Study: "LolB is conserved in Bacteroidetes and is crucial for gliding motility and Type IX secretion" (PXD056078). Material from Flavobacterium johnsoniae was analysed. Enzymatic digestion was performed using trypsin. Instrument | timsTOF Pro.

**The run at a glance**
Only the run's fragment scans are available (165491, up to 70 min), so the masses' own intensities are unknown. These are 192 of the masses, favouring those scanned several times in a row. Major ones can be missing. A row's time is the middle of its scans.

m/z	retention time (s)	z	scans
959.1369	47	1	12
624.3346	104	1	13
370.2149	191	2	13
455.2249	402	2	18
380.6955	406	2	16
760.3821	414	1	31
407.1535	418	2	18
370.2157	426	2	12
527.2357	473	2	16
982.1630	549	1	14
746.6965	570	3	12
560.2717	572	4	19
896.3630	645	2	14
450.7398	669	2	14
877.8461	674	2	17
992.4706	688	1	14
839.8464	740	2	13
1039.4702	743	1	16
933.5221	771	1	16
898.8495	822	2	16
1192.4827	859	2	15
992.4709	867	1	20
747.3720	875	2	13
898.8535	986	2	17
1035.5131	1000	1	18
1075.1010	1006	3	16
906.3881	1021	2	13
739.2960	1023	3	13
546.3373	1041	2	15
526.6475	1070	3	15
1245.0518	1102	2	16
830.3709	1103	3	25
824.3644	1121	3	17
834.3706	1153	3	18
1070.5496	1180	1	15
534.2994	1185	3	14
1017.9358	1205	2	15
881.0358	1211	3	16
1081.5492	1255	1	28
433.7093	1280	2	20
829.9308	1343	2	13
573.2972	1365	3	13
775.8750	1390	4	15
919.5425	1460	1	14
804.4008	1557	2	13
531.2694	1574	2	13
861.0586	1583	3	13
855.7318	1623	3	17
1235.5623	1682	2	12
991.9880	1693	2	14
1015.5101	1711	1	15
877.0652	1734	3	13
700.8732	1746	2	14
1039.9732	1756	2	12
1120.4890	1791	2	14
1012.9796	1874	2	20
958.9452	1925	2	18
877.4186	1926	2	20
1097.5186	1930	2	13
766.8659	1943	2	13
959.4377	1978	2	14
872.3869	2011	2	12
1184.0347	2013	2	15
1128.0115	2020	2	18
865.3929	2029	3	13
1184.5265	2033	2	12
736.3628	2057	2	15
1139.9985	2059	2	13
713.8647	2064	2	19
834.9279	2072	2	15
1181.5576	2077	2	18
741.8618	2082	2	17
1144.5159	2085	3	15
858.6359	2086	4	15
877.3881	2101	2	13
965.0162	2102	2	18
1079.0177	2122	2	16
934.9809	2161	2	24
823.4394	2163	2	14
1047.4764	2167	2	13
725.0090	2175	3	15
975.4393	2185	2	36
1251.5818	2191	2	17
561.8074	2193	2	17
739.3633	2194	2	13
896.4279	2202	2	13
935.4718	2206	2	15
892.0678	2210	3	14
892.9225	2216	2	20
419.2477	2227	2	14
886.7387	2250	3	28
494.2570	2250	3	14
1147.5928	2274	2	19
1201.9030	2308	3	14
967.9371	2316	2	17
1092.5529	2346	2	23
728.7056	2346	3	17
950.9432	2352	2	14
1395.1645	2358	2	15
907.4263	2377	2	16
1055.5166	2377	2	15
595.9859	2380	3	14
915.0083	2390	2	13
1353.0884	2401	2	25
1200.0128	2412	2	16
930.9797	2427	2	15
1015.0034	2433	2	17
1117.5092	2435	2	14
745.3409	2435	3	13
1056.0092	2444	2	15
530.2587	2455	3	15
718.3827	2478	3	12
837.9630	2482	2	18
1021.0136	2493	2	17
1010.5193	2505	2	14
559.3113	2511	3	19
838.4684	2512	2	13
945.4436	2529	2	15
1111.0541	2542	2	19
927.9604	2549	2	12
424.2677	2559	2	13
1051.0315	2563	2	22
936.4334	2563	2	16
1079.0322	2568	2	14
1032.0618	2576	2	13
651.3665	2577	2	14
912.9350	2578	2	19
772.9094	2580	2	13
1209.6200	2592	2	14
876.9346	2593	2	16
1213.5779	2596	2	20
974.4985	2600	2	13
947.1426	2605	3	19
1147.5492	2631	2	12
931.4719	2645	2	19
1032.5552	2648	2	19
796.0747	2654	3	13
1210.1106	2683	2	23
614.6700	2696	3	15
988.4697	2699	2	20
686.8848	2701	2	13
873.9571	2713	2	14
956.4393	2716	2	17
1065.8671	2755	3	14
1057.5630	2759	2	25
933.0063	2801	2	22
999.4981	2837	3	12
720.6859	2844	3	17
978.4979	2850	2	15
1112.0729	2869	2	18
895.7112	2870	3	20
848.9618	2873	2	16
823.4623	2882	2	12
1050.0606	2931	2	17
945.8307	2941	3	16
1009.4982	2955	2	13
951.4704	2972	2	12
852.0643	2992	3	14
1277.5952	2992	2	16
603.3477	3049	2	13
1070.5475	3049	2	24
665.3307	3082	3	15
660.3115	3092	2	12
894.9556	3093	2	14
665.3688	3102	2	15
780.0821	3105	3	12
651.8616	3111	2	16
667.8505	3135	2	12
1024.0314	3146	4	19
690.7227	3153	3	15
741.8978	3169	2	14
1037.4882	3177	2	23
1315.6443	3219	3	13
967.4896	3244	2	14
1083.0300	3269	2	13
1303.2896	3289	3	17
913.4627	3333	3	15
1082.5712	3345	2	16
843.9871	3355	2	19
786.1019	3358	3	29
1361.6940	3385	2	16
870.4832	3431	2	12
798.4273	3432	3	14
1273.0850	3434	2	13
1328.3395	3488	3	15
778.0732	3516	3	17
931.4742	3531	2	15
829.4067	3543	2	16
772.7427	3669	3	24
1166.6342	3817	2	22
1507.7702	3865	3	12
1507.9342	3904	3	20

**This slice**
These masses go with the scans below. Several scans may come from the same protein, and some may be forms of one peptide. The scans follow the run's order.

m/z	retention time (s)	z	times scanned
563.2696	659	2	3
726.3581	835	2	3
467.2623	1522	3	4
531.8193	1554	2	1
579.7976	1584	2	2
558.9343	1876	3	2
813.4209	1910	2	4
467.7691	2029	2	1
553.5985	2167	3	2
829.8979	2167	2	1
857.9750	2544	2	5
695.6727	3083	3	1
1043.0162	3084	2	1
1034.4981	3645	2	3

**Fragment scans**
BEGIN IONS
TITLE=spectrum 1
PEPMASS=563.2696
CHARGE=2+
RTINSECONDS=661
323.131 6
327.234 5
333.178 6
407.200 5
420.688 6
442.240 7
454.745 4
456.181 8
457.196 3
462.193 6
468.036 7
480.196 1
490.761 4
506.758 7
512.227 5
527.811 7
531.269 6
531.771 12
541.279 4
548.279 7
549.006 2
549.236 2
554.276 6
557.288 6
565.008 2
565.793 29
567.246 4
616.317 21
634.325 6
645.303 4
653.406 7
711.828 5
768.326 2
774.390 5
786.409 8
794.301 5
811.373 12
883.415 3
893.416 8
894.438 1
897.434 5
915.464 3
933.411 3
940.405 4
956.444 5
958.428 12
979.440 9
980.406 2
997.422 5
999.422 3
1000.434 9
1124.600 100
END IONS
Peptide: KGEMLSM(+15.99)EGK
Match confidence: high
Other contenders: none found
Interpreted peaks: 333.178 = y3; 462.193 = y4-H2O; 531.269 = precursor-CH4SO²⁺; 541.279 = b5-H2O; 549.236 = y5-H2O; 567.246 = y5; 811.373 = y7; 940.405 = y8; 979.440 = b9; 980.406 = y9-NH3; 997.422 = y9

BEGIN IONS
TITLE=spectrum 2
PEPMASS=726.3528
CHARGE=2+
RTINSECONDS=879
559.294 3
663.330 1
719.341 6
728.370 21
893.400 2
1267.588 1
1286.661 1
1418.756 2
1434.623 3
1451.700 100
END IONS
Peptide: KGEMLSMEGKGER
Match confidence: low
Other contenders: none found
Interpreted peaks: 559.294 = b5; 893.400 = y8; 1451.700 = precursor

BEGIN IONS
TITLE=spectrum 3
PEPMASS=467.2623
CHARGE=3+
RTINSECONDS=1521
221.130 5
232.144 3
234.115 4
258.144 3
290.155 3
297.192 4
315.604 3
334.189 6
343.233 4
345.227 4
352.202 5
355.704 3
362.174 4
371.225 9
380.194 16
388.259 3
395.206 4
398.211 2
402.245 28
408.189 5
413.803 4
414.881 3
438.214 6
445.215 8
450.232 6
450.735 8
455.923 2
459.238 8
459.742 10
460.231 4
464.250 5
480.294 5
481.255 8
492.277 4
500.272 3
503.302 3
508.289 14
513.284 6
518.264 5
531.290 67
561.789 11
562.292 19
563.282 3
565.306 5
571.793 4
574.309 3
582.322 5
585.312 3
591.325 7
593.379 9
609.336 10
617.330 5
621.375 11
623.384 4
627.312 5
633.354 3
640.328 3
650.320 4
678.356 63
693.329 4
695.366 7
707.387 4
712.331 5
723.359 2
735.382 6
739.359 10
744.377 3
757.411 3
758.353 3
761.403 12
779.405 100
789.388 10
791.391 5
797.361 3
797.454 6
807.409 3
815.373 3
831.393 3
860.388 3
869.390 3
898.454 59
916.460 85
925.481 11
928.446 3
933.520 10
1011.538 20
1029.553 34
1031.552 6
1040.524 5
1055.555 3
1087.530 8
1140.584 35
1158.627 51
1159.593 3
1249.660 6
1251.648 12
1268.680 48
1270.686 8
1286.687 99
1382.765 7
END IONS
Peptide: IKEIHTFEGLGR
Match confidence: low
Other contenders: IKELHTFEGLGR (low)
Interpreted peaks (first sequence): 232.144 = y2; 258.144 = internal KE; 343.233 = a3; 345.227 = y3; 371.225 = b3; 380.194 = internal EIH; 402.245 = y4; 508.289 = internal KEIH; 513.284 = y5-H2O; 531.290 = y5; 593.379 = a5; 621.375 = b5; 678.356 = y6; 761.403 = y7-H2O; 779.405 = y7; 898.454 = y8-H2O; 916.460 = y8; 1011.538 = y9-H2O; 1029.553 = y9; 1055.555 = b9; 1140.584 = y10-H2O; 1268.680 = y11-H2O; 1286.687 = y11

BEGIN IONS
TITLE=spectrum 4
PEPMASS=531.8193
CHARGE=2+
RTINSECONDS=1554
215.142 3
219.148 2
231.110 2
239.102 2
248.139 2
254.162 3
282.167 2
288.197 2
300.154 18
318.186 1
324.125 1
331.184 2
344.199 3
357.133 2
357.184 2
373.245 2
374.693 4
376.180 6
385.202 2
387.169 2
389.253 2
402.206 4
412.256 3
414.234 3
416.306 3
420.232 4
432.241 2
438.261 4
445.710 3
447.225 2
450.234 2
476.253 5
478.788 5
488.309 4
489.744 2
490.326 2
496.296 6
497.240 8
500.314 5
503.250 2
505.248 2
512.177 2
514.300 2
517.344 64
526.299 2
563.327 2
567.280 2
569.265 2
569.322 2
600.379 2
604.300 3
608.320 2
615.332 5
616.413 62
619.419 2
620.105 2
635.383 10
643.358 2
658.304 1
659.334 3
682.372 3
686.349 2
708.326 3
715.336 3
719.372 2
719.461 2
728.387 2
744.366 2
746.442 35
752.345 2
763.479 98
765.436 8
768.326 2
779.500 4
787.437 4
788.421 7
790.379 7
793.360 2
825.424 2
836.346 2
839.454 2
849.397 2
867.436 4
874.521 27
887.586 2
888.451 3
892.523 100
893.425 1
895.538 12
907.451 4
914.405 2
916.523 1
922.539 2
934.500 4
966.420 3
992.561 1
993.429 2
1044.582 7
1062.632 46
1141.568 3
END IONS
Peptide: AVEFVTIRK
Match confidence: very high
Other contenders: none found
Interpreted peaks: 300.154 = b3; 373.245 = y6-H2O²⁺; 447.225 = b4; 496.296 = y8²⁺; 500.314 = y4-NH3; 517.344 = y4; 616.413 = y5; 763.479 = y6; 874.521 = y7-H2O; 892.523 = y7; 916.523 = b8; 1062.632 = precursor

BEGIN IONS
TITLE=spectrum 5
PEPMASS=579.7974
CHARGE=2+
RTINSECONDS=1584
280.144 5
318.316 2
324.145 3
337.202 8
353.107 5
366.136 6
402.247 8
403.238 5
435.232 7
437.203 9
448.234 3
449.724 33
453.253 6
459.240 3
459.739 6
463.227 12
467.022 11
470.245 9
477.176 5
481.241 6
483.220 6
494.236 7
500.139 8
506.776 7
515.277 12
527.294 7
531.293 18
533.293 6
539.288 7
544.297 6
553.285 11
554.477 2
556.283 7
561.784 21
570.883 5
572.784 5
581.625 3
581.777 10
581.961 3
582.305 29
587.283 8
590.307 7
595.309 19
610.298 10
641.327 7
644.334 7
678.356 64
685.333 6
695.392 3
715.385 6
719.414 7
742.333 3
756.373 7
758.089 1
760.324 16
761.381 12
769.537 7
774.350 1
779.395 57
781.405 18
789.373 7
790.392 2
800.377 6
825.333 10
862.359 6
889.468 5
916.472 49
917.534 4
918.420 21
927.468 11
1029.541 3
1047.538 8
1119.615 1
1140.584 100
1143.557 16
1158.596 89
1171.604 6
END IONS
Peptide: EIHTFEGLGR
Match confidence: low
Other contenders: ELHTFEGLGR (low)
Interpreted peaks (first sequence): 402.247 = y4; 449.724 = y8-H2O²⁺; 463.227 = b4-H2O; 481.241 = b4; 515.277 = y9²⁺; 531.293 = y5; 610.298 = b5-H2O; 678.356 = y6; 761.381 = y7-H2O; 779.395 = y7; 916.472 = y8; 927.468 = b8; 1029.541 = y9; 1158.596 = precursor

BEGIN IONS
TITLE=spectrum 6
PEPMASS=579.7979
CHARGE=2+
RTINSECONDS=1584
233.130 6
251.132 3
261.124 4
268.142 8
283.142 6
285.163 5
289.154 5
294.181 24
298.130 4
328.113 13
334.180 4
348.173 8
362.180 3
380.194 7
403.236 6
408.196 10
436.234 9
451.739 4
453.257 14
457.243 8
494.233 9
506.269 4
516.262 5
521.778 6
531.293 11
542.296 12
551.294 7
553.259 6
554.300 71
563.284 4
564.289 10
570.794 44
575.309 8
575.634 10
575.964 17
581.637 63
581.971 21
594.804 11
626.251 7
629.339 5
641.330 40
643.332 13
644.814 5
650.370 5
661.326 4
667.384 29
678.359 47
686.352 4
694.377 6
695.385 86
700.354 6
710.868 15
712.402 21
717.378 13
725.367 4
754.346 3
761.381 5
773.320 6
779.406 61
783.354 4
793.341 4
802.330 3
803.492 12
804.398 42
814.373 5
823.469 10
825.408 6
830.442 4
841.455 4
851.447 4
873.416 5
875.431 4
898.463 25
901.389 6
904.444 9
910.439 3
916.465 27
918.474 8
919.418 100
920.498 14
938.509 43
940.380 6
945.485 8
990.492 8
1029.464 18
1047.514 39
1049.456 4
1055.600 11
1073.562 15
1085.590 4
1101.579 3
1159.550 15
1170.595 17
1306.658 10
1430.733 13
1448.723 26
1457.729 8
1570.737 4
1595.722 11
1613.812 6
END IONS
Peptide: EIHTFEGLGR
Match confidence: low
Other contenders: ELHTFEGLGR (low)
Interpreted peaks (first sequence): 362.180 = b3-H2O; 380.194 = b3; 506.269 = y9-H2O²⁺; 531.293 = y5; 570.794 = precursor-H2O²⁺; 661.326 = y6-NH3; 678.359 = y6; 779.406 = y7; 814.373 = b7; 898.463 = y8-H2O; 916.465 = y8

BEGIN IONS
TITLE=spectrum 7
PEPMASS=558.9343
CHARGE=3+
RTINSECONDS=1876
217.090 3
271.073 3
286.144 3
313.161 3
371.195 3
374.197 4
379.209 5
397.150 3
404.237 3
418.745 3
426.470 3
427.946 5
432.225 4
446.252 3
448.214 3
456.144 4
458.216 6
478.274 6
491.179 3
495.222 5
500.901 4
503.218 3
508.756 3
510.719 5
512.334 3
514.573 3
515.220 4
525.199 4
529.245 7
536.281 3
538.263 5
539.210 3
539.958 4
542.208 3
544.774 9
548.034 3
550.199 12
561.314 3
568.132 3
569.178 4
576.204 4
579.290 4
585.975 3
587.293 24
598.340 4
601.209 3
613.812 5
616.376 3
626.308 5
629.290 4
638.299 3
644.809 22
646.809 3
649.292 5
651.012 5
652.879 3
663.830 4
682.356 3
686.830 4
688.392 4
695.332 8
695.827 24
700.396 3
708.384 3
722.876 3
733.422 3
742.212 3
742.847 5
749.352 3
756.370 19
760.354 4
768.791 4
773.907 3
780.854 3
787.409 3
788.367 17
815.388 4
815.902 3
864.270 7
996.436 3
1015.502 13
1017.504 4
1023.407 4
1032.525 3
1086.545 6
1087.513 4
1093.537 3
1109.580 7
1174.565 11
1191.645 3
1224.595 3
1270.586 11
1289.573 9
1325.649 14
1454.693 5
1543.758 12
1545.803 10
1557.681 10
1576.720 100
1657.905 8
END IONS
Peptide: VGETDSADKFM(+15.99)VFGR
Match confidence: very high
Other contenders: none found
Interpreted peaks: 286.144 = b3; 313.161 = y5²⁺; 379.209 = y3; 478.274 = y4; 561.314 = y5-CH4SO; 587.293 = y10²⁺; 644.809 = y11²⁺; 686.830 = y12-NH3²⁺; 695.332 = y12²⁺; 708.384 = y6-CH4SO; 788.367 = y14²⁺; 1015.502 = y8; 1086.545 = y9; 1109.580 = y10-CH4SO; 1270.586 = y11-H2O; 1325.649 = y12-CH4SO; 1454.693 = y13-CH4SO; 1557.681 = y14-H2O

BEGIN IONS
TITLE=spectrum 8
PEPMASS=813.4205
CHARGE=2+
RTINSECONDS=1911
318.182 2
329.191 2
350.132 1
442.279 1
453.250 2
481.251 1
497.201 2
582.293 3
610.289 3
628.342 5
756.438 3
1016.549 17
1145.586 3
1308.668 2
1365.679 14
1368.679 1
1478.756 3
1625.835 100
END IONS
Peptide: FIGYEPYKGEIPGR
Match confidence: very high
Other contenders: none found
Interpreted peaks: 318.182 = b3; 329.191 = y3; 442.279 = y4; 453.250 = a4; 481.251 = b4; 582.293 = a5; 610.289 = b5; 628.342 = y6; 756.438 = y7; 1016.549 = y9; 1145.586 = y10; 1308.668 = y11; 1365.679 = y12; 1478.756 = y13; 1625.835 = precursor

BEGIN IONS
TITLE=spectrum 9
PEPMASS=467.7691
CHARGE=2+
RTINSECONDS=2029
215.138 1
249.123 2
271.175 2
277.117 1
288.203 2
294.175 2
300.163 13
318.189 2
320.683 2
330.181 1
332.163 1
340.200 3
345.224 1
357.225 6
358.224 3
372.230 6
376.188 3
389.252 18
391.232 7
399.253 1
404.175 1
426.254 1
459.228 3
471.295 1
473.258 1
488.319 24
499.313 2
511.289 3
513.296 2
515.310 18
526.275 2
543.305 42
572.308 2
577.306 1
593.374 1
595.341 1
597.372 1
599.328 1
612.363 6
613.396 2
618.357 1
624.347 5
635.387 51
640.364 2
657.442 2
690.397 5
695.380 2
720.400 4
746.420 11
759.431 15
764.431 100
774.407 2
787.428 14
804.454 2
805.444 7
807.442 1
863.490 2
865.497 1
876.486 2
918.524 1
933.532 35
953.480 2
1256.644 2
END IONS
Compared with scan 4, the neutral mass is about 128.10 Da lighter. Shifted by that mass: that scan's y4 to 389.252 (y3 here), y5 to 488.319 (y4 here), y6 to 635.387 (y5 here), y7 to 764.431 (y6 here).
Peptide: AVEFVTIR
Match confidence: very high
Other contenders: none found
Interpreted peaks: 215.138 = internal TI; 249.123 = internal EF-CO; 271.175 = y2-NH3; 277.117 = internal EF; 288.203 = y2; 376.188 = internal VEF; 389.252 = y3; 471.295 = y4-NH3; 488.319 = y4; 618.357 = y5-NH3; 635.387 = y5; 746.420 = y6-H2O; 764.431 = y6

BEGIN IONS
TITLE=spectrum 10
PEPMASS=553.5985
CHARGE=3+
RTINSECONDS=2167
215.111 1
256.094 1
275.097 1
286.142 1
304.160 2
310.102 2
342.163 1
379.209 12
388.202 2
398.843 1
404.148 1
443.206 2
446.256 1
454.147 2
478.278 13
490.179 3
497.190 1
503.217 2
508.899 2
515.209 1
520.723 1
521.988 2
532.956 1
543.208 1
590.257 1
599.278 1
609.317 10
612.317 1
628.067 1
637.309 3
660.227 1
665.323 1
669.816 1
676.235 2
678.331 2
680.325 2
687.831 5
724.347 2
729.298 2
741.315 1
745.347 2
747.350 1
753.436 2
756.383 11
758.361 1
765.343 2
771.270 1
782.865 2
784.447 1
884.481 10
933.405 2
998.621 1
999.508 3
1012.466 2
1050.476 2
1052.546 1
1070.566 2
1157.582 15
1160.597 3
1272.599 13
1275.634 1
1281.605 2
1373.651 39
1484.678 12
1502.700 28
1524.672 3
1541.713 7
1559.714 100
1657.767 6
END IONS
Against scan 7, the neutral mass is about 16.01 Da lighter. The peaks in common include that scan's b3, y3 and y4. Shifted by that mass: scan 7's y8 to 999.508.
Peptide: VGETDSADKFMVFGR
Match confidence: very high
Other contenders: none found
Interpreted peaks: 215.111 = y2-NH3; 286.142 = b3; 379.209 = y3; 443.206 = b9-H2O²⁺; 478.278 = y4; 609.317 = y5; 678.331 = y12-H2O²⁺; 756.383 = y6; 884.481 = y7; 999.508 = y8; 1050.476 = b10; 1052.546 = y9-H2O; 1157.582 = y10; 1272.599 = y11; 1373.651 = y12; 1484.678 = b14; 1502.700 = y13; 1541.713 = y14-H2O; 1559.714 = y14

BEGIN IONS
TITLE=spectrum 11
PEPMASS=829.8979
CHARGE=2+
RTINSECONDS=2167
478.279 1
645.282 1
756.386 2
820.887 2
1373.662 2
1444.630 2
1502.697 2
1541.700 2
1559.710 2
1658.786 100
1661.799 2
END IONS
The same neutral mass as scan 10, at another charge and at about the same time. The peaks in common include scan 10's y4, y6, y12, y13 and y14.
Peptide: VGETDSADKFMVFGR
Match confidence: high
Other contenders: none found
Interpreted peaks: 478.279 = y4; 756.386 = y6; 820.887 = precursor-H2O²⁺; 1373.662 = y12; 1502.697 = y13; 1541.700 = y14-H2O; 1559.710 = y14; 1658.786 = precursor

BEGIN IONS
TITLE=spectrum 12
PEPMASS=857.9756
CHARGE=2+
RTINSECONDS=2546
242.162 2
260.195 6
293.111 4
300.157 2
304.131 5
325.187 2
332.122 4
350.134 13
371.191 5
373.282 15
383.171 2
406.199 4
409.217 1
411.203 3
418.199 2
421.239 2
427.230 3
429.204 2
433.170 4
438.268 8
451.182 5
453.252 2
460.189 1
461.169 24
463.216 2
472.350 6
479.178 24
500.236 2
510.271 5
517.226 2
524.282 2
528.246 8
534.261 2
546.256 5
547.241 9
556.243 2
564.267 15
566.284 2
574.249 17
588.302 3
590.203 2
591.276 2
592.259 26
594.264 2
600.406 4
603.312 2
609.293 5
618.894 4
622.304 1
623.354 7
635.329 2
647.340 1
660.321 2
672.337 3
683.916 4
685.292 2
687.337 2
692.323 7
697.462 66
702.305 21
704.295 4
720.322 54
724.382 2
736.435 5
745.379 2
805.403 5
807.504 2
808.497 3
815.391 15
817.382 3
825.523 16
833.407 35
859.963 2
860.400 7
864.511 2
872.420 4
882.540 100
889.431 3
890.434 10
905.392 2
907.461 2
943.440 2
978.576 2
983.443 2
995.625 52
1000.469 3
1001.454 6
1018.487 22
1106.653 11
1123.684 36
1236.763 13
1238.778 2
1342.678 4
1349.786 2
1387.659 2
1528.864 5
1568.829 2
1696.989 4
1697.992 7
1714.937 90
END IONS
Peptide: EGYELQIGQPQVIIK
Match confidence: very high
Other contenders: none found
Interpreted peaks: 260.195 = y2; 293.111 = internal YE; 325.187 = internal PQV; 332.122 = b3-H2O; 350.134 = b3; 371.191 = internal ELQ; 373.282 = y3; 406.199 = internal YEL; 427.230 = internal QIGQ; 451.182 = a4; 461.169 = b4-H2O; 463.216 = internal GYEL; 472.350 = y4; 479.178 = b4; 564.267 = a5; 574.249 = b5-H2O; 592.259 = b5; 600.406 = y5; 618.894 = y11²⁺; 692.323 = a6; 697.462 = y6; 702.305 = b6-H2O; 720.322 = b6; 808.497 = y7-NH3; 815.391 = b7-H2O; 825.523 = y7; 833.407 = b7; 872.420 = b8-H2O; 882.540 = y8; 890.434 = b8; 995.625 = y9; 1000.469 = b9-H2O; 1001.454 = b9-NH3; 1018.487 = b9; 1106.653 = y10-NH3; 1123.684 = y10; 1236.763 = y11; 1342.678 = b12; 1528.864 = y13; 1568.829 = b14; 1714.937 = precursor

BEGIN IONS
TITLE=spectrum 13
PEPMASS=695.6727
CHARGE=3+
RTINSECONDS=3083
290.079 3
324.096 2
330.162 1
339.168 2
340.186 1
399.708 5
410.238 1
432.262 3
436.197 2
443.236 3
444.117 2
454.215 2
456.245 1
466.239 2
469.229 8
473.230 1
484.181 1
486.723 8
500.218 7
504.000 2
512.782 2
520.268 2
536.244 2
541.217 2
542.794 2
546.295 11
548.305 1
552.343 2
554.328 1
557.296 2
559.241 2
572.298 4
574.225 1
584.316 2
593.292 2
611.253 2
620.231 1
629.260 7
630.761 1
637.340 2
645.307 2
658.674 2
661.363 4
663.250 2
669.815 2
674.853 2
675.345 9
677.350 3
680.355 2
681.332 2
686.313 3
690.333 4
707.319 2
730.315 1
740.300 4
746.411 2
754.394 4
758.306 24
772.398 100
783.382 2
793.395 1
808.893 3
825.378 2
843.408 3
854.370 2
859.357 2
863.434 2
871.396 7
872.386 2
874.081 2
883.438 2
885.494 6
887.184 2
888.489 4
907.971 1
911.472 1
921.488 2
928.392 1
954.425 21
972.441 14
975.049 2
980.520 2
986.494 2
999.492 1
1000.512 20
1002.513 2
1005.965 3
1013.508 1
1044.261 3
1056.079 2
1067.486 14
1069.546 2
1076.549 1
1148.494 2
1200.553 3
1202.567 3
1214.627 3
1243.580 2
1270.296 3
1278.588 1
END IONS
Peptide: C(+57.02)EPIEELTIDLPENLSGR
Match confidence: very high
Other contenders: none found
Interpreted peaks: 290.079 = b2; 340.186 = internal EPI; 432.262 = y4; 443.236 = y8²⁺; 469.229 = internal EPIE; 473.230 = internal EELT; 500.218 = b4; 546.295 = y5; 557.296 = y10²⁺; 611.253 = b5-H2O; 629.260 = b5; 675.345 = y6; 730.315 = a6; 740.300 = b6-H2O; 754.394 = y7-H2O; 758.306 = b6; 772.398 = y7; 793.395 = y14²⁺; 871.396 = b7; 885.494 = y8; 954.425 = b8-H2O; 972.441 = b8; 1000.512 = y9; 1200.553 = b10; 1214.627 = y11

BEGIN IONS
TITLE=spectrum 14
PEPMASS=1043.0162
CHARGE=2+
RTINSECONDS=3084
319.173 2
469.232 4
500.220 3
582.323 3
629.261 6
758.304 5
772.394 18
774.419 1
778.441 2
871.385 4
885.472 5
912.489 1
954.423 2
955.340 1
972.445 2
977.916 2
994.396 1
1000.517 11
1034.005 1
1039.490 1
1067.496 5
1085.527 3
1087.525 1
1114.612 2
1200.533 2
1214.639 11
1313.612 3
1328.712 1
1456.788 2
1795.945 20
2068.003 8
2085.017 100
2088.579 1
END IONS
The same neutral mass as scan 13, in a different charge state and at about the same time. Recurring here: scan 13's b5, b6, b7, b8, b10, y7, y9 and y11.
Peptide: C(+57.02)EPIEELTIDLPENLSGR
Match confidence: very high
Other contenders: none found
Interpreted peaks: 319.173 = y3; 469.232 = internal EPIE; 500.220 = b4; 629.261 = b5; 758.304 = b6; 772.394 = y7; 871.385 = b7; 885.472 = y8; 954.423 = b8-H2O; 972.445 = b8; 1000.517 = y9; 1034.005 = precursor-H2O²⁺; 1067.496 = b9-H2O; 1085.527 = b9; 1200.533 = b10; 1214.639 = y11; 1313.612 = b11; 1456.788 = y13; 1795.945 = y16; 2085.017 = precursor

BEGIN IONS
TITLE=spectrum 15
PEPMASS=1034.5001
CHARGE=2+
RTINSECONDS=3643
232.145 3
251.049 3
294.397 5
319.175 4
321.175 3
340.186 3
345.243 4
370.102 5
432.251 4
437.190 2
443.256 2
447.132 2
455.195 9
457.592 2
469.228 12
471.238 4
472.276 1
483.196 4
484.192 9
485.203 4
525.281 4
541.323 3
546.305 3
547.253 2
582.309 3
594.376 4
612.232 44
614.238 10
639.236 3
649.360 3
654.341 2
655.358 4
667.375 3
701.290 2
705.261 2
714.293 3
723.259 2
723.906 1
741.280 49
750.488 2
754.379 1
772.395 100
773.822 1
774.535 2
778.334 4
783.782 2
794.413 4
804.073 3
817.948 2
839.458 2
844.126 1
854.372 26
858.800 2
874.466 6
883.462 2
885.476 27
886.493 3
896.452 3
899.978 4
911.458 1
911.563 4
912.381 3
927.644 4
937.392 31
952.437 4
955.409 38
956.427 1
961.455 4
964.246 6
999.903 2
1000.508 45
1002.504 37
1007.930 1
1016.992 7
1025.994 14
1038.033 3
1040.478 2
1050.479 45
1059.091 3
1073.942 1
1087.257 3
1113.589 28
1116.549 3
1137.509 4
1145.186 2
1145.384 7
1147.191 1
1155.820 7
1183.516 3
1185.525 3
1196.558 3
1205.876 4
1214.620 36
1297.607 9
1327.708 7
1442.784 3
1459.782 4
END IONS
Compared with scan 13, the neutral mass is about 17.01 Da lighter. Recurring here: scan 13's y4, y5, y7, y8, y9 and y11. Moved by the same mass: that scan's b4 to 483.196, b6 to 741.280, b7 to 854.372, b8 to 955.409, b10 to 1183.516.
Peptide: C(+39.99)EPIEELTIDLPENLSGR
Match confidence: moderate
Other contenders: none found
Interpreted peaks: 232.145 = y2; 319.175 = y3; 340.186 = internal EPI; 370.102 = b3; 432.251 = y4; 455.195 = a4; 469.228 = internal EPIE; 483.196 = b4; 546.305 = y5; 612.232 = b5; 655.358 = y12-H2O²⁺; 723.259 = b6-H2O; 741.280 = b6; 754.379 = y7-H2O; 772.395 = y7; 854.372 = b7; 885.476 = y8; 937.392 = b8-H2O; 955.409 = b8; 1000.508 = y9; 1025.994 = precursor-NH3²⁺; 1050.479 = b9-H2O; 1113.589 = y10; 1183.516 = b10; 1214.620 = y11; 1327.708 = y12

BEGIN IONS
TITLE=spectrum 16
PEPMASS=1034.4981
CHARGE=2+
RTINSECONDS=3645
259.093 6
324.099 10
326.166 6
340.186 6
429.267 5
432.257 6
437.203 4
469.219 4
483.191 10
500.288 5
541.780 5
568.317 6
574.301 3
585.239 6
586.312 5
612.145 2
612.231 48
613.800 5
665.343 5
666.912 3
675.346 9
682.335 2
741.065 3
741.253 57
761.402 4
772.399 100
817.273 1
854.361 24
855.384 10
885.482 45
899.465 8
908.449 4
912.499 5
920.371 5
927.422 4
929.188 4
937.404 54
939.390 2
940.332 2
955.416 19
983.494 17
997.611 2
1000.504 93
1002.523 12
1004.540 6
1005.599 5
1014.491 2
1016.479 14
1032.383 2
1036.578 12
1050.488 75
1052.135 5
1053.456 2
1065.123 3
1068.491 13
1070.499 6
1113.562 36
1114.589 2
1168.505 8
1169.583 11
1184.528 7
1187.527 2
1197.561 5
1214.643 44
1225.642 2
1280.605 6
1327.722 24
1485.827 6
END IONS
Against scan 13, this peptide measures about 17.01 Da lighter. Shared peaks include scan 13's y4, y6, y7, y8, y9 and y11. Moved by the same mass: that scan's b4 to 483.191, b5 to 612.231, b8 to 955.416.
Peptide: C(+39.99)EPIEELTIDLPENLSGR
Match confidence: moderate
Other contenders: none found
Interpreted peaks: 259.093 = internal EE; 340.186 = internal EPI; 432.257 = y4; 483.191 = b4; 612.231 = b5; 675.346 = y6; 772.399 = y7; 854.361 = b7; 885.482 = y8; 937.404 = b8-H2O; 955.416 = b8; 983.494 = y9-NH3; 1000.504 = y9; 1050.488 = b9-H2O; 1068.491 = b9; 1214.643 = y11; 1327.722 = y12

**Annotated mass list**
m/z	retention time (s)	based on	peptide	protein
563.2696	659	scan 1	KGEMLSM(+15.99)EGK	bipA
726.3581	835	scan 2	KGEMLSMEGKGER (uncertain)	bipA, if the peptide is right
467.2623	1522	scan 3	IKEIHTFEGLGR (I or L uncertain)	bipA
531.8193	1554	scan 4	AVEFVTIRK	bipA
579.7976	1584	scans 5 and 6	EIHTFEGLGR (I or L uncertain)	bipA
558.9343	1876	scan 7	VGETDSADKFM(+15.99)VFGR	bipA
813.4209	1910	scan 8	FIGYEPYKGEIPGR	bipA
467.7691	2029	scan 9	AVEFVTIR	bipA
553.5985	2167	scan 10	VGETDSADKFMVFGR	bipA
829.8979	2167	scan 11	VGETDSADKFMVFGR	bipA
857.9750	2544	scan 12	EGYELQIGQPQVIIK	bipA
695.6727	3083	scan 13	C(+57.02)EPIEELTIDLPENLSGR	bipA
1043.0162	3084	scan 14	C(+57.02)EPIEELTIDLPENLSGR	bipA
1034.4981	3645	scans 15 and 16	C(+39.99)EPIEELTIDLPENLSGR (uncertain)	bipA, if the peptide is right

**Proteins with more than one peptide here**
- Scans 1, 3, 4, 5, 6, 7, 8, 9, 10, 11, 12, 13 and 14: 9 peptides of Large ribosomal subunit assembly factor BipA (bipA, A0A1M5JGF5). These scans cover residues 249-260, 345-359, 374-388, 395-430 and 466-479 of its 598 residues. Scans 2, 15 and 16 may belong here too.